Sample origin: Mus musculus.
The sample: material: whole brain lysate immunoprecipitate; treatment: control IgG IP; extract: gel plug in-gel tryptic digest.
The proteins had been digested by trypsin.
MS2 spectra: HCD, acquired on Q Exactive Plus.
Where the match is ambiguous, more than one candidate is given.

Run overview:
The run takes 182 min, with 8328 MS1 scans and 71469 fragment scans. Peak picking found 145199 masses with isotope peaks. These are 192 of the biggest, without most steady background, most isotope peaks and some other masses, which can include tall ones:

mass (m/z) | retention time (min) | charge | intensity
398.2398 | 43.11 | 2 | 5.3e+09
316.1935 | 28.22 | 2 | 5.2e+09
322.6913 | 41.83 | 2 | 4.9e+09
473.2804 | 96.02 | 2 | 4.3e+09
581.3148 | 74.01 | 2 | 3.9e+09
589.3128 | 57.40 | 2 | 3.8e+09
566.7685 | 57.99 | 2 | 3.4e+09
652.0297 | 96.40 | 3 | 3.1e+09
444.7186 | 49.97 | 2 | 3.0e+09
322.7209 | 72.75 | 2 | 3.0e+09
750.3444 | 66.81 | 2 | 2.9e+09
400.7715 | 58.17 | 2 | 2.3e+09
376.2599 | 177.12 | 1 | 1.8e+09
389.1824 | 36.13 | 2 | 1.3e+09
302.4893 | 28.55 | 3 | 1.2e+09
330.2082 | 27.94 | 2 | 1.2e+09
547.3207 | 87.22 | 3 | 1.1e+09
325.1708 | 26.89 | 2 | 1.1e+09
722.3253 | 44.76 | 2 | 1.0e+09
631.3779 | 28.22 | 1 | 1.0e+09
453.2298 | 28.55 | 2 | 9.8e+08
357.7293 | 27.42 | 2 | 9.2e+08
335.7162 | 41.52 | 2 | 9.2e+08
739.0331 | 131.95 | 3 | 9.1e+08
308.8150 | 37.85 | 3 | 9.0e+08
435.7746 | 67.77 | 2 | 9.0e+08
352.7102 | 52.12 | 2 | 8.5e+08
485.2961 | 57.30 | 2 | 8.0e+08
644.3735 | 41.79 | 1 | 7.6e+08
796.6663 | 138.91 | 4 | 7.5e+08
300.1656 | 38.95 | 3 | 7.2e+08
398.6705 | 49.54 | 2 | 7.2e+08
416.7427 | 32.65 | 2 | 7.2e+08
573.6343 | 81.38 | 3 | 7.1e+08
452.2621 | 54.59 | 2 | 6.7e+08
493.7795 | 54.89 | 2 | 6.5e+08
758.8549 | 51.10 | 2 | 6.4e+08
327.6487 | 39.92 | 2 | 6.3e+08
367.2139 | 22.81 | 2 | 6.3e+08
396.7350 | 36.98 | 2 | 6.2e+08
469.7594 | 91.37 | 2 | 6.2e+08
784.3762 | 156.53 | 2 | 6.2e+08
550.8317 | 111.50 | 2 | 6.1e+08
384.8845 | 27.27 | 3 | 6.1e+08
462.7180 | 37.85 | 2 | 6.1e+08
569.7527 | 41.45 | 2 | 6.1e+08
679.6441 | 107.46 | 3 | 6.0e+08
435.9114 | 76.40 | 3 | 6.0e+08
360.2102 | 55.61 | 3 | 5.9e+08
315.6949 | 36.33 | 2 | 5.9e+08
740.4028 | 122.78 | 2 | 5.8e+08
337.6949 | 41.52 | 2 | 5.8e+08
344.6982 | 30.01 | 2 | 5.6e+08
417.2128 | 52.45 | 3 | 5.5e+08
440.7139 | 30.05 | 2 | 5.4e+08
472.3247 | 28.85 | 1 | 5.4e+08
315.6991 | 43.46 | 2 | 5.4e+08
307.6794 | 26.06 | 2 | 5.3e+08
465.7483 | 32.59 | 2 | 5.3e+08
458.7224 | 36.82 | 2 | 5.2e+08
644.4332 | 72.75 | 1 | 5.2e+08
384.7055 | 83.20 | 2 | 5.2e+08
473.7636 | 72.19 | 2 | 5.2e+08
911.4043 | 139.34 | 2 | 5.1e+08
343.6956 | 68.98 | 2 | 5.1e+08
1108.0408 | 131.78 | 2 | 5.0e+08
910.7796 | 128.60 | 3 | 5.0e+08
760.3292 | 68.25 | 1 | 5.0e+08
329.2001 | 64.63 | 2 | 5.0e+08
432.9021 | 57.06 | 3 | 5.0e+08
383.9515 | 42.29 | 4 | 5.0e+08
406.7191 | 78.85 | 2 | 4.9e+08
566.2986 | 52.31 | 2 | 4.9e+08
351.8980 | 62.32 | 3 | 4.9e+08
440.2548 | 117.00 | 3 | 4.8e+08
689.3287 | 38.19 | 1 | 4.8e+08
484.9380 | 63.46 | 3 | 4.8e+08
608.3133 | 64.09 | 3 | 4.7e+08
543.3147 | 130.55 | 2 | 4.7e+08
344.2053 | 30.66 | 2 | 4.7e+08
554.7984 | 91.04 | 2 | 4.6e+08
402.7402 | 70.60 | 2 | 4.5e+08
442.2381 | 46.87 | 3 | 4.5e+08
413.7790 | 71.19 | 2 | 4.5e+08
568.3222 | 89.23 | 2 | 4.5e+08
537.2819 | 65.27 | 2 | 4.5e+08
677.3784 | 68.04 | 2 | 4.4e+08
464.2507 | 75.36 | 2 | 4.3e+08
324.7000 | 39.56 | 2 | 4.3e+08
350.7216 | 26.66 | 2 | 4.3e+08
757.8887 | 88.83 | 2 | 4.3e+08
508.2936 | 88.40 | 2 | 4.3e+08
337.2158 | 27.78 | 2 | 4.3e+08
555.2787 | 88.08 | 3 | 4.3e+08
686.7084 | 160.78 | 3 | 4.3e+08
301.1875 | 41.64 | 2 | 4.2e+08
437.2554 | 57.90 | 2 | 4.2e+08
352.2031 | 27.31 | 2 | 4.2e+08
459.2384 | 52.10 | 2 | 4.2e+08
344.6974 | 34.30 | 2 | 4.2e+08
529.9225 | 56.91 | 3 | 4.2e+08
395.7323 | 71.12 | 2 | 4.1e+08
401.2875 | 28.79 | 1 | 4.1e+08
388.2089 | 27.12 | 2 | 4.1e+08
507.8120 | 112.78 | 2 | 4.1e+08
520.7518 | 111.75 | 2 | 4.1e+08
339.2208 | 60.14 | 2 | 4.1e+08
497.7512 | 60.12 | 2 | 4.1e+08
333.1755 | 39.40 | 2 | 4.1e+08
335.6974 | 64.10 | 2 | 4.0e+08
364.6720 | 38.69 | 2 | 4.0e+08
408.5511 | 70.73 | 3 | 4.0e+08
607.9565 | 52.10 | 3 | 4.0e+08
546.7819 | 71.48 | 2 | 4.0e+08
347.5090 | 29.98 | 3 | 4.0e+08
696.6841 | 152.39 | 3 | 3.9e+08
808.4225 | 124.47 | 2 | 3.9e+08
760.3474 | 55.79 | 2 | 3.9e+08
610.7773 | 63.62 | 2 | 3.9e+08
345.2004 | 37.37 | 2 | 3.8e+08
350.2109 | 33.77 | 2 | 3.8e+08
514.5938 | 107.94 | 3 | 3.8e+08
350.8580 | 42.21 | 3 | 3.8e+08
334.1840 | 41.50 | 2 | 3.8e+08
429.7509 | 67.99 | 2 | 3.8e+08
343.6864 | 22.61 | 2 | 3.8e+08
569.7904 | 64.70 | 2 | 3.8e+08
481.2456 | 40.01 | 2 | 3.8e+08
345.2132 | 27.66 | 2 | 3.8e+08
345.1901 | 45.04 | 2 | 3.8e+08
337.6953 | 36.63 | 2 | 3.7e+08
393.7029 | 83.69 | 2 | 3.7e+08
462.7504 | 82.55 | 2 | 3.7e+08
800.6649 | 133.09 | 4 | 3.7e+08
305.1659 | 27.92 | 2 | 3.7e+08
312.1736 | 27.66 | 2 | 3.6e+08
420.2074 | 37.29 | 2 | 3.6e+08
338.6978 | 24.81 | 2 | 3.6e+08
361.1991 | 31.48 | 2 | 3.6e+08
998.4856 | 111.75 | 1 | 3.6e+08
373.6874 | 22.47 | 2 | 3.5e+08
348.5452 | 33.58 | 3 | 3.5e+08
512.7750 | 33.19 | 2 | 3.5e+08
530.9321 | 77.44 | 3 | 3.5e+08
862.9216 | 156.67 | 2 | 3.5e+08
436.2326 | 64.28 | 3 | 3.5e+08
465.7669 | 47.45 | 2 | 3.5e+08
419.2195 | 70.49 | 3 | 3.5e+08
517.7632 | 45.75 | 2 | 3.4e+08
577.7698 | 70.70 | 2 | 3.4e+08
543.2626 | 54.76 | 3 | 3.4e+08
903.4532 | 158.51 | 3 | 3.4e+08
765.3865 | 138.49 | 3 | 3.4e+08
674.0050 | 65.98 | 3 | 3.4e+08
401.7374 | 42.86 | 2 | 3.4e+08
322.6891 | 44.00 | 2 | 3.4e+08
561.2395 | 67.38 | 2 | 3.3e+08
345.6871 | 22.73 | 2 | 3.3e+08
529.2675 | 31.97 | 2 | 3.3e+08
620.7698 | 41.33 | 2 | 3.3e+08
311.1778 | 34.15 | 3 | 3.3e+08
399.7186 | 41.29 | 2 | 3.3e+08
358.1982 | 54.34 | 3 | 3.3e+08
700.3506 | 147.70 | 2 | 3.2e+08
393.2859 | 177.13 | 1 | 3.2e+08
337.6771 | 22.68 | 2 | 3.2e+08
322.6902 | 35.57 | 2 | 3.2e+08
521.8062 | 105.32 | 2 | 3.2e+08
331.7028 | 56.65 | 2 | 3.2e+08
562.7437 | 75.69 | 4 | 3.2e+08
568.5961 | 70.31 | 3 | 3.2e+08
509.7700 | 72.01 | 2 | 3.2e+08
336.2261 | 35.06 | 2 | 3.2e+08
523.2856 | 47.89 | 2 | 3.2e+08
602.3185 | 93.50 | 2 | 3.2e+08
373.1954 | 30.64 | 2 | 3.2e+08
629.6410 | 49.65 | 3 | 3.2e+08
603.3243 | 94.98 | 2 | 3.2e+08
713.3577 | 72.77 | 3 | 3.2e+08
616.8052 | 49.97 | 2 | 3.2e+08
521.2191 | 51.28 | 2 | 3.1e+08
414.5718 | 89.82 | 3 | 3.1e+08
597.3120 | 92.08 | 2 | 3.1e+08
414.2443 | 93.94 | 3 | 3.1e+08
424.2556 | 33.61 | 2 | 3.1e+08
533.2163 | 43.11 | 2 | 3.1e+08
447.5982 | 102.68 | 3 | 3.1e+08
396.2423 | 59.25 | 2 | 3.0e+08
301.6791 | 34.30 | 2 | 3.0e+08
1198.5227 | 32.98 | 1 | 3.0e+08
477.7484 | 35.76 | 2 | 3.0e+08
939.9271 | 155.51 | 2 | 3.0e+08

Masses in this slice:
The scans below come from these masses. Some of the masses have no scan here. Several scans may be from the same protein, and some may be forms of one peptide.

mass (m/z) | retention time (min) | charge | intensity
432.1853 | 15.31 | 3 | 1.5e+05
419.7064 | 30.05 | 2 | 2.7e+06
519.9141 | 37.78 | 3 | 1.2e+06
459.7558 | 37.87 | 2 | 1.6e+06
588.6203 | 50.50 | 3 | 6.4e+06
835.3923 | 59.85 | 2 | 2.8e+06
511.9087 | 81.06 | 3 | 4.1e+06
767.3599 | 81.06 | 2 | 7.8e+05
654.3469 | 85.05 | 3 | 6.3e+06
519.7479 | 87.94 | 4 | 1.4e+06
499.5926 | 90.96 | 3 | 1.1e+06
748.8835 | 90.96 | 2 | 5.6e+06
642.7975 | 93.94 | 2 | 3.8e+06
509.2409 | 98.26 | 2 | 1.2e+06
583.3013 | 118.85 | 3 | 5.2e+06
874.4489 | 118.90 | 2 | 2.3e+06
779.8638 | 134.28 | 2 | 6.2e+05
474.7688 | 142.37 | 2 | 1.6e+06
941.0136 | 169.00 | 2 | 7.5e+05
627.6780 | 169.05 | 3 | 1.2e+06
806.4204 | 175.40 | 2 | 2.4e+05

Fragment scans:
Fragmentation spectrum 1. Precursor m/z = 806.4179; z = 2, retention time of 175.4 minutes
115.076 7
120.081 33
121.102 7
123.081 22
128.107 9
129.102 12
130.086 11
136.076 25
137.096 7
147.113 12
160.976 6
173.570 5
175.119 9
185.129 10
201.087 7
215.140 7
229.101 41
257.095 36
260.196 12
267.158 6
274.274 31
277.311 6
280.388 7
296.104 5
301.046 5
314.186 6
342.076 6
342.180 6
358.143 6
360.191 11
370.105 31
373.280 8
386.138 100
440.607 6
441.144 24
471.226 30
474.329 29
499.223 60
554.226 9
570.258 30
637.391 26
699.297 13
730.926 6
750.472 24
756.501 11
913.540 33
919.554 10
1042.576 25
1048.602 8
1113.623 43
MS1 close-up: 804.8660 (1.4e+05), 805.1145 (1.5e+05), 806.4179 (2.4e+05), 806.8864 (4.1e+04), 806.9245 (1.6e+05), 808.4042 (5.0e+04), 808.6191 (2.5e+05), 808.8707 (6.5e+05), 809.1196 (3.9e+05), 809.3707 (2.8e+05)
Annotated peaks:
147.113 y_1 +K
260.196 y_2 +I
373.280 y_3 +I
474.329 y_4 +T
637.391 y_5 +Y
750.472 y_6 +L
913.540 y_7 +Y
1042.576 y_8 +E
1113.623 y_9 +A
257.095 b_2 +C[Pyro-carbamidomethyl]L
386.138 b_3 +E
499.223 b_4 +L
570.258 b_5 +A
699.297 b_6 +E
129.102 y_1-H2O
130.086 y_1-NH3
229.101 a_2
358.143 a_3
471.226 a_4
185.129 int LA
201.087 int AE
215.140 int TI
136.076 imm. Y
Interpretation: C[Pyro-carbamidomethyl]LELAEYLYTIIK
Match confidence: medium
Also possible: nothing close

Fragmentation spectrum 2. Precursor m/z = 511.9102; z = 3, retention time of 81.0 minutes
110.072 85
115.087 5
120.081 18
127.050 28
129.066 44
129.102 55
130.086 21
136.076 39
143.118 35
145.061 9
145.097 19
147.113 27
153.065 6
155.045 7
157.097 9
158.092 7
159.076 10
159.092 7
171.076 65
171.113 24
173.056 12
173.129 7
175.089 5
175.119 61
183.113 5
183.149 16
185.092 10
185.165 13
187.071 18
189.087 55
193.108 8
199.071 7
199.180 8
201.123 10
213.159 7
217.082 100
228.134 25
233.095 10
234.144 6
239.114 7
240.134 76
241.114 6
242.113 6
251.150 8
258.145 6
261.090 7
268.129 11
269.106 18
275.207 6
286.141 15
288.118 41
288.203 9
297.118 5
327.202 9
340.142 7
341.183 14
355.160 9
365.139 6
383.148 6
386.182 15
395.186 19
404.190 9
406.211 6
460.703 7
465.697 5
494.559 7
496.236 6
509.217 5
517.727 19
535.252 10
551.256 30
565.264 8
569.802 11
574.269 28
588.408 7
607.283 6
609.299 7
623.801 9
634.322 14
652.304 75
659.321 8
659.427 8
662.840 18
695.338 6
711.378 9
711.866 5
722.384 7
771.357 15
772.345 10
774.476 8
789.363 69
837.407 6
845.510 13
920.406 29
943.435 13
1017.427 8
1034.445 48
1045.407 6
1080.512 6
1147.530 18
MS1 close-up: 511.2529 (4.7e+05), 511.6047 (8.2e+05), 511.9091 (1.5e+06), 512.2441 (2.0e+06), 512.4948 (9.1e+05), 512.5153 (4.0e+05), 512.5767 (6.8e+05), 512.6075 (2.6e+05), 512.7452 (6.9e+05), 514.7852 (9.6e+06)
Annotated peaks:
175.119 y_1 +R
404.190 y_3 +ND
551.256 y_4 +F
652.304 y_5 +T
789.363 y_6 +H
395.186 y_6^2+
920.406 y_7 +M
460.703 y_7^2+
1034.445 y_8 +N
517.727 y_8^2+
1147.530 y_9 +I
574.269 y_9^2+
623.801 y_10^2+ +V
659.321 y_11^2+ +A
217.082 b_2 +TD
288.118 b_3 +A
158.092 y_1-NH3
386.182 y_3-H2O
771.357 y_6-H2O
1017.427 y_8-NH3
509.217 y_8-NH3^2+
565.264 y_9-H2O^2+
199.071 b_2-H2O
189.087 a_2
143.118 int AV-CO
159.076 int DA-CO
171.113 int AV
185.165 int VI-CO
187.071 int DA
213.159 int VI
228.134 int IN
239.114 int HT
269.106 int MH
286.141 int DAV
327.202 int VIN
383.148 int NMH
496.236 int INMH
110.072 imm. H
120.081 imm. F
Interpretation: TDAVINMHTFNDR
Match confidence: high
Also possible: nothing close

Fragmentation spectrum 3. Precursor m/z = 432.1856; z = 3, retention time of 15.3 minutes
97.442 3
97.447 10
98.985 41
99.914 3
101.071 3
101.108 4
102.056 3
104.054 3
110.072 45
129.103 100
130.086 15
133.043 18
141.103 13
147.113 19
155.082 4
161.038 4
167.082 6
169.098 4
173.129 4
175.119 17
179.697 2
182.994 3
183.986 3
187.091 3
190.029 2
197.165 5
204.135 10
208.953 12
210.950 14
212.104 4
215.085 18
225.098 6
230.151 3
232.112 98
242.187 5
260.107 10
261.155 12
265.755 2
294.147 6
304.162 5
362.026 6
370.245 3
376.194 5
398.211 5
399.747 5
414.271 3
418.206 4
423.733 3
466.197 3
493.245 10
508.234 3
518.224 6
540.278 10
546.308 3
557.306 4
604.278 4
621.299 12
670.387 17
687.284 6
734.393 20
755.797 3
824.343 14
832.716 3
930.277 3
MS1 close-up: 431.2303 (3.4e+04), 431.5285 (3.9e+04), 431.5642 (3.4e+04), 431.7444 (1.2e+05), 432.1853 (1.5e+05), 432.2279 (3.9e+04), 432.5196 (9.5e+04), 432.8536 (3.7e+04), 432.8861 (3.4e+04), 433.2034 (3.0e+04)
Annotated peaks:
147.113 y_1 +K
204.135 y_2 +G
261.155 y_3 +G
398.211 y_4 +H
687.284 y_6 +C[Carbamidomethyl]E
824.343 y_7 +H
518.224 y_9^2+ +PN
260.107 b_2 +C[Carbamidomethyl]V
129.103 y_1-H2O
130.086 y_1-NH3
133.043 a_1
232.112 a_2
101.108 imm. K
102.056 imm. E
110.072 imm. H
Interpretation: C[Carbamidomethyl]VPNHC[Carbamidomethyl]EHGGK
Match confidence: high
Also possible: nothing close

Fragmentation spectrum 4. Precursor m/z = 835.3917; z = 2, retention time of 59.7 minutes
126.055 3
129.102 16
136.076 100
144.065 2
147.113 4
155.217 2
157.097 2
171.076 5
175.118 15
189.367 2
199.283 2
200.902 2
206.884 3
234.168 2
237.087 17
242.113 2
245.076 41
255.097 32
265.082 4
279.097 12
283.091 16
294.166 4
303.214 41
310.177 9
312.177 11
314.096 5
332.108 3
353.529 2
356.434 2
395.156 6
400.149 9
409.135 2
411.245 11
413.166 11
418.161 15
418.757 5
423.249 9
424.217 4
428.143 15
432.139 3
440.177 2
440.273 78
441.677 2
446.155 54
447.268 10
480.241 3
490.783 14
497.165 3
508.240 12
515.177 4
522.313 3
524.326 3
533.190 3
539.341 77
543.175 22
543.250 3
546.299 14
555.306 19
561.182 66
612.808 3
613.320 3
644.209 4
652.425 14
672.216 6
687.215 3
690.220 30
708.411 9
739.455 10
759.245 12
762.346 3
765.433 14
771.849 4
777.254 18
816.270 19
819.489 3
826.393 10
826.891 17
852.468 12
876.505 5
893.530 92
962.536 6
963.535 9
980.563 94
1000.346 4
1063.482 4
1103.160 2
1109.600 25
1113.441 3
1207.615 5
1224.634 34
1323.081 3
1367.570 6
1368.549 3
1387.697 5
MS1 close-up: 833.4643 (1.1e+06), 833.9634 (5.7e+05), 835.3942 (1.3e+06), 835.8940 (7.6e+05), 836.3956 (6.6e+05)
Annotated peaks: none
Interpretation: unidentified

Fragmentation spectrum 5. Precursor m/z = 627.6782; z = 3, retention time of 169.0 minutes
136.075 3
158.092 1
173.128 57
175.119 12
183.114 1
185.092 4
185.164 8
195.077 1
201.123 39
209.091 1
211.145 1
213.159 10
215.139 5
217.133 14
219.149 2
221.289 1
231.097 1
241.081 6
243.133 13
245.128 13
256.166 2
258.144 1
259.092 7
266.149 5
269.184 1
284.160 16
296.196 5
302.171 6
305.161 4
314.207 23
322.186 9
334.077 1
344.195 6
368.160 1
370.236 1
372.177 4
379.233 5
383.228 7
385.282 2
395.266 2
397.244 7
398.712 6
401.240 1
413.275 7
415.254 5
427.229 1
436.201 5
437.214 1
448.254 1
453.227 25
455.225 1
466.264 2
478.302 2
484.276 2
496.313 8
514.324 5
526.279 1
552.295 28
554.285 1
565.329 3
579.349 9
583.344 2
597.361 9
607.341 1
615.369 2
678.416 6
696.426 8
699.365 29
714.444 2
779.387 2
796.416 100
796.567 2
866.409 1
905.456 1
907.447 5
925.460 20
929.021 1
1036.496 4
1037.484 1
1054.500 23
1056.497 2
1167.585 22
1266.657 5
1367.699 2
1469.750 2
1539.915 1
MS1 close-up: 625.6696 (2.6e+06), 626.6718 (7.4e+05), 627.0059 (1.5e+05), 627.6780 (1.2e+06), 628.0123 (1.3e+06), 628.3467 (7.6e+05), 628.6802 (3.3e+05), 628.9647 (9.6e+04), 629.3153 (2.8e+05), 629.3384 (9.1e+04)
Annotated peaks:
175.119 y_1 +R
322.186 y_2 +F
453.227 y_3 +M
552.295 y_4 +V
699.365 y_5 +F
796.416 y_6 +P
398.712 y_6^2+
925.460 y_7 +E
1054.500 y_8 +E
1167.585 y_9 +L
1266.657 y_10 +V
1367.699 y_11 +T
201.123 b_2 +SL
314.207 b_3 +I
413.275 b_4 +V
514.324 b_5 +T
615.369 b_6 +T
714.444 b_7 +V
158.092 y_1-NH3
305.161 y_2-NH3
436.201 y_3-NH3
779.387 y_6-NH3
907.447 y_7-H2O
1036.496 y_8-H2O
1037.484 y_8-NH3
183.114 b_2-H2O
296.196 b_3-H2O
395.266 b_4-H2O
496.313 b_5-H2O
597.361 b_6-H2O
696.426 b_7-H2O
173.128 a_2
385.282 a_4
185.164 int IV-CO
213.159 int IV
215.139 int LE-CO
217.133 int PF-CO
231.097 int EE-CO
241.081 int EE-H2O
243.133 int LE
245.128 int PF
259.092 int EE
284.160 int VTT-H2O
302.171 int VTT
344.195 int PFV
372.177 int LEE
401.240 int VTTV
415.254 int IVTT
Interpretation: SLIVTTVLEEPFVMFR
Match confidence: high
Also possible: nothing close

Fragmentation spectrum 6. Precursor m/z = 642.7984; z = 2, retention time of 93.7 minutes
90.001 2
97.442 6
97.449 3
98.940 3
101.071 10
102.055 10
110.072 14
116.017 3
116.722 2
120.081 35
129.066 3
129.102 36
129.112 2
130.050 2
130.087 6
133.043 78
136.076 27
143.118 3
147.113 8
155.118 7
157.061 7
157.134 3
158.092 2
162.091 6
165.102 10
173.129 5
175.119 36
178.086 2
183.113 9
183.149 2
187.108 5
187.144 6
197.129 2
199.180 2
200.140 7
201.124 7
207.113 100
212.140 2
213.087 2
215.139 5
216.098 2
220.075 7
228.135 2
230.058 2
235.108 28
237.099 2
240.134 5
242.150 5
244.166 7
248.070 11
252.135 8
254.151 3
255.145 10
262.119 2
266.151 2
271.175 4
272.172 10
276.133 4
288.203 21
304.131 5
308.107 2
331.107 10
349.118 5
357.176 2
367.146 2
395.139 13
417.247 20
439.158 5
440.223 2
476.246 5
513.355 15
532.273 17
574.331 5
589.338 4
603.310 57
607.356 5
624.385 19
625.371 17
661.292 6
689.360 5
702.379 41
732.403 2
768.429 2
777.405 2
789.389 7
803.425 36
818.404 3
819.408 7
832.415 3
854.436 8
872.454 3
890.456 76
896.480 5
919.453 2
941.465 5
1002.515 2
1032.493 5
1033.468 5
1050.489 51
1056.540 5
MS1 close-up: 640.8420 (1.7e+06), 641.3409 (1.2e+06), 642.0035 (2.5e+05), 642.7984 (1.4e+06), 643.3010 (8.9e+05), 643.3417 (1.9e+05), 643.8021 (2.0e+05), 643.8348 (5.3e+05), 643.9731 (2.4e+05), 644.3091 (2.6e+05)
Annotated peaks:
175.119 y_1 +R
288.203 y_2 +I
417.247 y_3 +E
532.273 y_4 +D
603.310 y_5 +A
702.379 y_6 +V
803.425 y_7 +T
890.456 y_8 +S
1050.489 y_9 +C[Carbamidomethyl]
235.108 b_2 +SF
395.139 b_3 +C[Carbamidomethyl]
158.092 y_1-NH3
271.175 y_2-NH3
872.454 y_8-H2O
1033.468 y_9-NH3
207.113 a_2
367.146 a_3
173.129 int TV-CO
183.113 int TV-H2O
201.124 int TV
220.075 int C[Carbamidomethyl]S-CO
230.058 int C[Carbamidomethyl]S-H2O
248.070 int C[Carbamidomethyl]S
308.107 int FC[Carbamidomethyl]
331.107 int C[Carbamidomethyl]ST-H2O
349.118 int C[Carbamidomethyl]ST
102.055 imm. E
120.081 imm. F
133.043 imm. C(cam)
Interpretation: SFC[Carbamidomethyl]STVADEIR
Match confidence: high
Also possible: nothing close

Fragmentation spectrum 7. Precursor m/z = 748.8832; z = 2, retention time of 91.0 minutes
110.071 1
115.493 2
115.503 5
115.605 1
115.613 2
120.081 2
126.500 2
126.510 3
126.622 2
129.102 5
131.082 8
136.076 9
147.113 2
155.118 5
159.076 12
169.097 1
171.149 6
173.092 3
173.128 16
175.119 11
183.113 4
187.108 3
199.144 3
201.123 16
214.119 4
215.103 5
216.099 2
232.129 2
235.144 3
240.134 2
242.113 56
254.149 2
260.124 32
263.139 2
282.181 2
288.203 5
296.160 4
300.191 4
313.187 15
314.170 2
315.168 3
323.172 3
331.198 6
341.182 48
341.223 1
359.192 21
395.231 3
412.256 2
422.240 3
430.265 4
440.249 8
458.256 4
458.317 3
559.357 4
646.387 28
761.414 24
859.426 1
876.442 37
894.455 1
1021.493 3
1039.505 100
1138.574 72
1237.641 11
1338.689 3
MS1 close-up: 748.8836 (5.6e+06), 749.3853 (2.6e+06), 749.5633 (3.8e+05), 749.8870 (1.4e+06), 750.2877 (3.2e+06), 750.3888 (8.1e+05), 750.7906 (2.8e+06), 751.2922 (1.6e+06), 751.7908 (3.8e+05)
Annotated peaks:
175.119 y_1 +R
288.203 y_2 +I
559.357 y_5 +TGL
646.387 y_6 +S
761.414 y_7 +D
876.442 y_8 +D
1039.505 y_9 +Y
1138.574 y_10 +V
1237.641 y_11 +V
1338.689 y_12 +T
159.076 b_2 +SA
260.124 b_3 +T
359.192 b_4 +V
458.256 b_5 +V
1021.493 y_9-H2O
242.113 b_3-H2O
341.182 b_4-H2O
440.249 b_5-H2O
131.082 a_2
232.129 a_3
331.198 a_4
430.265 a_5
171.149 int VV-CO
173.092 int AT
173.128 int TV-CO
183.113 int TV-H2O
199.144 int VV
201.123 int TV
235.144 int VY-CO
263.139 int VY
282.181 int TVV-H2O
300.191 int TVV
136.076 imm. Y
Interpretation: SATVVYDDSTGLIR
Match confidence: high
Also possible: nothing close

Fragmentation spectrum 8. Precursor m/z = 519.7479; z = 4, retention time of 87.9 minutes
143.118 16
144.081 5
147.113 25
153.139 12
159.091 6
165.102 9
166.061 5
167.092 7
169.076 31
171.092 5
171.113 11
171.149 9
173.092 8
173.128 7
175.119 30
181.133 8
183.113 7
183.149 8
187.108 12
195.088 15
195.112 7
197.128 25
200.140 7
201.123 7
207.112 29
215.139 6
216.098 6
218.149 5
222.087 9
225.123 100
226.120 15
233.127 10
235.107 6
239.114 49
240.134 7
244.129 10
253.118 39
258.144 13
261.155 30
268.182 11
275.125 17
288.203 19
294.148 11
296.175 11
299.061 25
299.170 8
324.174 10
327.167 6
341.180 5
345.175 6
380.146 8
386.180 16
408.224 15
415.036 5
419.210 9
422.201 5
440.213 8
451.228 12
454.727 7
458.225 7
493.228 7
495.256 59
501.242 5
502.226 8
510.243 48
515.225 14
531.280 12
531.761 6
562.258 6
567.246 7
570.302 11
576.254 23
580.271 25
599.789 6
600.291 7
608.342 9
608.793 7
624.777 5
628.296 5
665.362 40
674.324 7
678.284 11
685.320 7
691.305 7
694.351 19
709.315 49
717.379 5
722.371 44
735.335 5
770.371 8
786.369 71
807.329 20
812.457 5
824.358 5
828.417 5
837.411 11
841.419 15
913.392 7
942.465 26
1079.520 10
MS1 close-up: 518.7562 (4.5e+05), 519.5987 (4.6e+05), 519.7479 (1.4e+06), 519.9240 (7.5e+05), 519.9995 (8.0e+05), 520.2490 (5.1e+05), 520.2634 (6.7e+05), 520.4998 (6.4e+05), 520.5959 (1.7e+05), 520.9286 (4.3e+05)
Annotated peaks:
147.113 y_1 +K
261.155 y_2 +N
408.224 y_3 +F
495.256 y_4 +S
608.342 y_5 +L
665.362 y_6 +G
828.417 y_7 +Y
239.114 b_2 +TH
386.180 b_3 +F
515.225 b_4 +E
678.284 b_5 +Y
807.329 b_6 +E
576.254 b_9^2+ +KES
624.777 b_10^2+ +P
244.129 y_2-NH3
454.727 y_8-NH3^2+
567.246 b_9-H2O^2+
240.134 int GLS-H2O
258.144 int GLS
327.167 int KES-H2O
345.175 int KES
Interpretation: THFEYEKESPYGLSFNK
Match confidence: high
Also possible: nothing close

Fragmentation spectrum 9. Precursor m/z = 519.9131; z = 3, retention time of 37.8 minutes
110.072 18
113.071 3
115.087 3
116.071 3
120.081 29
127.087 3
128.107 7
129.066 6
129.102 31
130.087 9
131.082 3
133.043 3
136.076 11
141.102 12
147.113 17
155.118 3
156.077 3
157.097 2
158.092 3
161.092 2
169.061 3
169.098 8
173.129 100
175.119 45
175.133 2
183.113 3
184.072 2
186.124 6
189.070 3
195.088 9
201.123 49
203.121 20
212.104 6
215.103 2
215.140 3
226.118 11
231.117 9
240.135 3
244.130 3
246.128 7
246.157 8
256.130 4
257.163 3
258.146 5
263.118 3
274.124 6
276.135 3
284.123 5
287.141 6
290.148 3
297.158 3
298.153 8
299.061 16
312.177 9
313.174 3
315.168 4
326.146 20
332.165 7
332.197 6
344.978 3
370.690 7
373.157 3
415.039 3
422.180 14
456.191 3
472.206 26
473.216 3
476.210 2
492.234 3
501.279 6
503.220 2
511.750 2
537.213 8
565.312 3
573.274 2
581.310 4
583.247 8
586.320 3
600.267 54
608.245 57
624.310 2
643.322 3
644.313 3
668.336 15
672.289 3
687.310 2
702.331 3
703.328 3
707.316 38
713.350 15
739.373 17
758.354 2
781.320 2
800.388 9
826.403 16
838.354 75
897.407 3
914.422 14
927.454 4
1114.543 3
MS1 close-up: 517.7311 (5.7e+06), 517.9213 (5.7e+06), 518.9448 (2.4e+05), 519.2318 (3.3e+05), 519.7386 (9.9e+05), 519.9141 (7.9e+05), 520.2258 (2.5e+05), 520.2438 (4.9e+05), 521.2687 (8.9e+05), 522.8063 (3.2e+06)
Annotated peaks:
175.119 y_1 +R
312.177 y_2 +H
472.206 y_3 +C[Carbamidomethyl]
600.267 y_4 +Q
713.350 y_5 +L
800.388 y_6 +S
914.422 y_7 +N
1114.543 y_9 +TV
169.098 b_2 +AP
297.158 b_3 +Q
644.313 b_6 +M[Oxidation]TV
758.354 b_7 +N
158.092 y_1-NH3
583.247 y_4-NH3
897.407 y_7-NH3
141.102 a_2
315.168 int TVN
373.157 int PQM[Oxidation]
573.274 int PQM[Oxidation]TV
687.310 int PQM[Oxidation]TVN
110.072 imm. H
133.043 imm. C(cam)
Interpretation: APQM[Oxidation]TVNSLQC[Carbamidomethyl]HR
Match confidence: high
Also possible: nothing close

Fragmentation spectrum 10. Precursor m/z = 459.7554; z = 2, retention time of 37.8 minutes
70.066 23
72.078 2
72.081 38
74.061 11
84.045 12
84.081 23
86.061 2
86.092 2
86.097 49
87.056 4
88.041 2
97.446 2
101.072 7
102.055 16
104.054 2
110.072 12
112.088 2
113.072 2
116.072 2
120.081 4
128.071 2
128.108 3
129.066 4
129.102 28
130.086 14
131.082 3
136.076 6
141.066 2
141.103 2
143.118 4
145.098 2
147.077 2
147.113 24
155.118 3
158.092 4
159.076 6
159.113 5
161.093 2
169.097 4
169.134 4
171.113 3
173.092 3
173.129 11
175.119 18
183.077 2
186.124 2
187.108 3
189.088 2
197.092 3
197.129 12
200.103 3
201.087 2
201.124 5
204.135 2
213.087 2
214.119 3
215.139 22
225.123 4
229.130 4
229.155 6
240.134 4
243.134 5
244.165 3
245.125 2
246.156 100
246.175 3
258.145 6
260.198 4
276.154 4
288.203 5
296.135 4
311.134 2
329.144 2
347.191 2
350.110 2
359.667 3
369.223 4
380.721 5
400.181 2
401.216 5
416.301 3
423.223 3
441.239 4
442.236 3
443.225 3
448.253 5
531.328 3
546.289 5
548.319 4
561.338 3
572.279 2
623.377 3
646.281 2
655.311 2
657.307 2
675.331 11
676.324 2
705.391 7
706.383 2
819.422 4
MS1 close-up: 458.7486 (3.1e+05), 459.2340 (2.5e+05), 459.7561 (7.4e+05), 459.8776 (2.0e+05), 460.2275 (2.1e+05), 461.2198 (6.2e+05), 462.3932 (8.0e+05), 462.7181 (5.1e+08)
Annotated peaks:
147.113 y_1 +K
623.377 y_5
380.721 y_6^2+ +H
159.076 b_2 +TG
296.135 b_3 +H
572.279 b_5 +YL
129.102 y_1-H2O
130.086 y_1-NH3
229.155 y_2-NH3
141.066 b_2-H2O
74.061 a_1
131.082 a_2
72.081 imm. V
84.081 imm. K-NH3
86.097 imm. L/I
110.072 imm. H
136.076 imm. Y
Interpretation: TGHYLTVK
Match confidence: very low
Also possible: nothing close

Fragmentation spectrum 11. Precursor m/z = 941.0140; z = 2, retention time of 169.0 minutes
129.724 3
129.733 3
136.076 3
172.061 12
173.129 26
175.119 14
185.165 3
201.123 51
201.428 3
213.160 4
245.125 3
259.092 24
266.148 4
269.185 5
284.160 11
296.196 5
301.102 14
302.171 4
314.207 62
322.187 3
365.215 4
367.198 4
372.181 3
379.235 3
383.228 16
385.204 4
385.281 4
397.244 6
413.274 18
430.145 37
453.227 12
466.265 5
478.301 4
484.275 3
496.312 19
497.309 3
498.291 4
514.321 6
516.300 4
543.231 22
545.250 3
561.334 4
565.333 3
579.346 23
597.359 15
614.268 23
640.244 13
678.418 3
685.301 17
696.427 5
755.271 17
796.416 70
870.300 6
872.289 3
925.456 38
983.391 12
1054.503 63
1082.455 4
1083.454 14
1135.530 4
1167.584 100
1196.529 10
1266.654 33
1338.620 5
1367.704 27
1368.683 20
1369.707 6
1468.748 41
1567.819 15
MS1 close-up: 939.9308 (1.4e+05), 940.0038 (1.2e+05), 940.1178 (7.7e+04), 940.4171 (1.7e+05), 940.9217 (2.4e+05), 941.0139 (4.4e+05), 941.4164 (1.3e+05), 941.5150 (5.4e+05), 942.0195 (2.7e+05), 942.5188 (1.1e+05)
Same neutral mass as scan 5, in a different charge state and at about the same time. Shared peaks include scan 5's y_2, y_3, y_6, y_7, y_8, y_9, y_10 and y_11.
Annotated peaks:
175.119 y_1 +R
322.187 y_2 +F
453.227 y_3 +M
796.416 y_6 +PFV
925.456 y_7 +E
1054.503 y_8 +E
1167.584 y_9 +L
1266.654 y_10 +V
1367.704 y_11 +T
1468.748 y_12 +T
1567.819 y_13 +V
201.123 b_2 +SL
314.207 b_3 +I
413.274 b_4 +V
514.321 b_5 +T
296.196 b_3-H2O
496.312 b_5-H2O
597.359 b_6-H2O
696.427 b_7-H2O
173.129 a_2
385.281 a_4
185.165 int IV-CO
213.160 int IV
259.092 int EE
284.160 int VTT-H2O
302.171 int VTT
Interpretation: SLIVTTVLEEPFVMFR
Match confidence: high
Also possible: nothing close

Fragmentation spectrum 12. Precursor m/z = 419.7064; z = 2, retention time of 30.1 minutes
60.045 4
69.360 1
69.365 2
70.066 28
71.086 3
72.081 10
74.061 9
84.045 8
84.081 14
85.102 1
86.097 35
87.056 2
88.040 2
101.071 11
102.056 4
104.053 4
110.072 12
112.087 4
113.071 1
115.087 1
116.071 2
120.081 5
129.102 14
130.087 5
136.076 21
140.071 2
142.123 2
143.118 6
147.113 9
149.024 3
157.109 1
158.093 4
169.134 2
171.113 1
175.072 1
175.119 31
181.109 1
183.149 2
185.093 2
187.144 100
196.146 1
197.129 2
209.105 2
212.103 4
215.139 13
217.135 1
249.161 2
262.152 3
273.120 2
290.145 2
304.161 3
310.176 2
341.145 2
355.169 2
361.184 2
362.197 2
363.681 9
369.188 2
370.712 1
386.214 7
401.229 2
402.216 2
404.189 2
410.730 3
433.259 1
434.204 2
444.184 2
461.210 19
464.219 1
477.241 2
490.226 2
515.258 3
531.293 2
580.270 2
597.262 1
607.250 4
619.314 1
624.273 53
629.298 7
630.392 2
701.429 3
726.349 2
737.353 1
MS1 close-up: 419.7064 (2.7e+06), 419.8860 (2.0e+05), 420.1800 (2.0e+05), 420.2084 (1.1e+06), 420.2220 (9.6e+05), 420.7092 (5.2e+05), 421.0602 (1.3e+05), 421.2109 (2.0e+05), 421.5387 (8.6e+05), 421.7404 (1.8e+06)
Annotated peaks:
175.119 y_1 +R
290.145 y_2 +D
404.189 y_3 +N
461.210 y_4 +G
624.273 y_5 +Y
737.353 y_6 +L
215.139 b_2 +TL
157.109 y_1-H2O
158.093 y_1-NH3
273.120 y_2-NH3
444.184 y_4-NH3
607.250 y_5-NH3
197.129 b_2-H2O
74.061 a_1
187.144 a_2
86.097 imm. L/I
87.056 imm. N
88.040 imm. D
112.087 imm. R-NH3
136.076 imm. Y
Interpretation: TLYGNDR
Match confidence: high
Also possible: nothing close

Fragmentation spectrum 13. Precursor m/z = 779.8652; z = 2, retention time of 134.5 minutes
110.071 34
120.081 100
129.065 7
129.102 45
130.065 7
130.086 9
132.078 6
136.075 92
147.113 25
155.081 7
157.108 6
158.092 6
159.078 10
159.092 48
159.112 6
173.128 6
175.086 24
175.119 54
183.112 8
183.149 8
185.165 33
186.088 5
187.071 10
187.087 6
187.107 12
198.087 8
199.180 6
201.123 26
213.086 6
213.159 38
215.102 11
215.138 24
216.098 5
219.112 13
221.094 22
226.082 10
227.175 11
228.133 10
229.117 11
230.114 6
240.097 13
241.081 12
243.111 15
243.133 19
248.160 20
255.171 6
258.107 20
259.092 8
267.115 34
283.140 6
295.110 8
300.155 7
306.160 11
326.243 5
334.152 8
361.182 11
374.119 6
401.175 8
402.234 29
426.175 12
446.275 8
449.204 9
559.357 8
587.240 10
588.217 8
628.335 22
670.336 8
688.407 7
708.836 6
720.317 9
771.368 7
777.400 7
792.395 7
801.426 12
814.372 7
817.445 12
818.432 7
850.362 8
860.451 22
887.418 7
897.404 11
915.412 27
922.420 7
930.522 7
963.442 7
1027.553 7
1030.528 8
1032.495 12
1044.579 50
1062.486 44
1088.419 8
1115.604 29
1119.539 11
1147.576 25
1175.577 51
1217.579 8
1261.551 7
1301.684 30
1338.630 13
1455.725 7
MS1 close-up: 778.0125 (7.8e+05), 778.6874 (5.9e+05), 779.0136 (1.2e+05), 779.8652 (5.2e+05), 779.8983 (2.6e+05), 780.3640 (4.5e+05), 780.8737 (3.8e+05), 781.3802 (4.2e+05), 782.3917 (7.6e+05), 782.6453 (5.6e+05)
Annotated peaks:
221.094 y_2 +MA
401.175 b_3 +RDE
587.240 b_5 +AD
814.372 b_7 +IN
915.412 b_8 +T
1062.486 b_9 +F
1175.577 b_10 +I
1338.630 b_11 +Y
897.404 b_8-H2O
449.204 b_8-H2O^2+
887.418 a_8
1147.576 a_10
300.155 int ADI
120.081 imm. F
136.075 imm. Y
Interpretation: RDEADINTFIYMA
Match confidence: high
Also possible: nothing close

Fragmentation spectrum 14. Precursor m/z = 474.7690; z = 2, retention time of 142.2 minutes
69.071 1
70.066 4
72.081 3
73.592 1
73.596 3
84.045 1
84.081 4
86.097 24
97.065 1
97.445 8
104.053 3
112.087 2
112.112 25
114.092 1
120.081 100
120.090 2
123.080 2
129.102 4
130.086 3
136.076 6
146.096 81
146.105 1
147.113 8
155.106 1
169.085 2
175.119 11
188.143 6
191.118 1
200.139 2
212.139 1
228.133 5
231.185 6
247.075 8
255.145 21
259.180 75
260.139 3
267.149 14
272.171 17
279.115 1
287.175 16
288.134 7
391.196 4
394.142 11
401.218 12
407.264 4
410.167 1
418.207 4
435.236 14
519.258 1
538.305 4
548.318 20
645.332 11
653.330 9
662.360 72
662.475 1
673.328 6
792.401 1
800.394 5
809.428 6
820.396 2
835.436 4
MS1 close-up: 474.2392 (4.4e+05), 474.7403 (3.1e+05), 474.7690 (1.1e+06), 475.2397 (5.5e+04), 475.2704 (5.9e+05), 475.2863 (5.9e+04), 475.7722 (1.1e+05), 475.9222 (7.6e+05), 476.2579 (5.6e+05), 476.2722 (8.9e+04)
Annotated peaks: none
Interpretation: no reliable match

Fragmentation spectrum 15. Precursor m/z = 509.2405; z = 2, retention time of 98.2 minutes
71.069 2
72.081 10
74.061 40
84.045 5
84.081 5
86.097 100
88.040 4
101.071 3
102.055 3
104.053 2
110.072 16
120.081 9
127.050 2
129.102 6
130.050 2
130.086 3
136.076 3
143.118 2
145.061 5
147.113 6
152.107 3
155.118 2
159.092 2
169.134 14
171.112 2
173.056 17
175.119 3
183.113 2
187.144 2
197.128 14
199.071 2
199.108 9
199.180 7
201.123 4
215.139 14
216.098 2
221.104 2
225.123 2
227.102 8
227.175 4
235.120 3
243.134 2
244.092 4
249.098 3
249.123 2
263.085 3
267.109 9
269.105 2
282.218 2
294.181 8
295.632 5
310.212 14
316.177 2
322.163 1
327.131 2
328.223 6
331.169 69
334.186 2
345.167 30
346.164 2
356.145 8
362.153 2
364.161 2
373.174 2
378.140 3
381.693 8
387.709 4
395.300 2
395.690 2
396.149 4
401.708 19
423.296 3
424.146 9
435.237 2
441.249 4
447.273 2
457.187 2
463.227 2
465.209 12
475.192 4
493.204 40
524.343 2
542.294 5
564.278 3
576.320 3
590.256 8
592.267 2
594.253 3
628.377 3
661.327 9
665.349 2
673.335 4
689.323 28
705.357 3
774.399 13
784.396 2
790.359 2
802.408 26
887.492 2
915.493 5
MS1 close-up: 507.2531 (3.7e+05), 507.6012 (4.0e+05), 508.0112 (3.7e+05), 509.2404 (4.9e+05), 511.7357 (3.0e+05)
Annotated peaks:
147.113 y_1 +K
294.181 y_2 +F
441.249 y_3 +F
542.294 y_4 +T
673.335 y_5 +M
173.056 b_2 +DG
244.092 b_3 +A
129.102 y_1-H2O
130.086 y_1-NH3
327.131 b_4-H2O
88.040 a_1
145.061 a_2
216.098 a_3
74.061 imm. T
84.081 imm. K-NH3
104.053 imm. M
120.081 imm. F
Interpretation: DGATMTFFK
Match confidence: fairly high
Also possible: nothing close

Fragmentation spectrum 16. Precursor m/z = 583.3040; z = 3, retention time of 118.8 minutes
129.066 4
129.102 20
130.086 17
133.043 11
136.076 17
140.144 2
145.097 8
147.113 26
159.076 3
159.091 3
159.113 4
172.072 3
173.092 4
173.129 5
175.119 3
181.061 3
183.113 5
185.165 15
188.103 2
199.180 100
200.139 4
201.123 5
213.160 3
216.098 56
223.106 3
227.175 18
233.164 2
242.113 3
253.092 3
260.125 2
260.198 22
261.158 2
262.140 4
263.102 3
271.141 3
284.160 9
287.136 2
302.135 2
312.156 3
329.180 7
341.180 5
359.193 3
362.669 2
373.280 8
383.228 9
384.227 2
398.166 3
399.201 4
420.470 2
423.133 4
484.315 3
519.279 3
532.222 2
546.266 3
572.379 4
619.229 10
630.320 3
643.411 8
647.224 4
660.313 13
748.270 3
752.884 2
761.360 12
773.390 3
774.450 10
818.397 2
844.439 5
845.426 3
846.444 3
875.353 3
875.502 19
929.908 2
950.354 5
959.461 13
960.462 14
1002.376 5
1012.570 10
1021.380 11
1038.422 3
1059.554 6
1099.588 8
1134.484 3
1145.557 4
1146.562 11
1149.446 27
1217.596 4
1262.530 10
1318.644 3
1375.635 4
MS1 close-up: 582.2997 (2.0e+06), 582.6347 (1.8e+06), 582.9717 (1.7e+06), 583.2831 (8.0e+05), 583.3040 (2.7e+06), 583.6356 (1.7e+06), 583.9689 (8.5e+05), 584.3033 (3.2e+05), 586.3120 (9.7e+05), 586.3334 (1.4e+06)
Annotated peaks:
147.113 y_1 +K
260.198 y_2 +L
373.280 y_3 +I
572.379 y_5 +AQ
643.411 y_6 +A
774.450 y_7 +M
875.502 y_8 +T
1012.570 y_9 +H
1099.588 y_10 +S
630.320 y_11^2+ +C[Carbamidomethyl]
761.360 y_13^2+ +FD
227.175 b_2 +II
1375.635 b_12
129.102 y_1-H2O
130.086 y_1-NH3
484.315 y_4-NH3
199.180 a_2
271.141 int AAQ
384.227 int AAQI
423.133 int FDC[Carbamidomethyl]
133.043 imm. C(cam)
Interpretation: IIFDC[Carbamidomethyl]SHTMAAQILK
Match confidence: fairly high
Also possible: nothing close

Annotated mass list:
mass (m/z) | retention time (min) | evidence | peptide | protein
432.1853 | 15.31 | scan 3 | C[Carbamidomethyl]VPNHC[Carbamidomethyl]EHGGK | Cntnap2
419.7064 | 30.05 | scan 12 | TLYGNDR | Grik3
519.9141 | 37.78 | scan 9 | APQM[Oxidation]TVNSLQC[Carbamidomethyl]HR | Grik3
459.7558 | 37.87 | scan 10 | TGHYLTVK (only a guess) | Dhx15, if the peptide is right
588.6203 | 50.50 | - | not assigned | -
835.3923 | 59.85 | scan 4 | not assigned | -
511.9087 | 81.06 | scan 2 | TDAVINMHTFNDR | Grik3
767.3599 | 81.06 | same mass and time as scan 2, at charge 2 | TDAVINMHTFNDR | Grik3
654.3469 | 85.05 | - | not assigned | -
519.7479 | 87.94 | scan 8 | THFEYEKESPYGLSFNK | Tjp1
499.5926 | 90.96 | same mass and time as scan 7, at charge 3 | SATVVYDDSTGLIR | Grik3
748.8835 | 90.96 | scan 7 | SATVVYDDSTGLIR | Grik3
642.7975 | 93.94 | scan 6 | SFC[Carbamidomethyl]STVADEIR | Grik3
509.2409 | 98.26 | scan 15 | DGATMTFFK | Grik3 (or a close relative)
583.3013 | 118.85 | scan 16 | IIFDC[Carbamidomethyl]SHTMAAQILK | Grik3
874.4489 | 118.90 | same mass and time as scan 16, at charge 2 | IIFDC[Carbamidomethyl]SHTMAAQILK | Grik3
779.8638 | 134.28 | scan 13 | RDEADINTFIYMA | Cul5
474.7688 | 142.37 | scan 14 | not assigned | -
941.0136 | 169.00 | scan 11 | SLIVTTVLEEPFVMFR | Grik3
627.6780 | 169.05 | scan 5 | SLIVTTVLEEPFVMFR | Grik3
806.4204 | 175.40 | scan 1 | C[Pyro-carbamidomethyl]LELAEYLYTIIK (uncertain) | Gad2, if the peptide is right

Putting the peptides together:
- Scans 2, 5, 6, 7, 9, 11, 12, 15 and 16: 8 peptides of Glutamate receptor ionotropic, kainate 3 (Grik3, B1AS29). These scans cover residues 174-187, 229-243, 340-352, 435-450, 455-461, 689-697, 857-867 and 888-900 of its 919 residues. 1 of the peptides could also come from a close relative.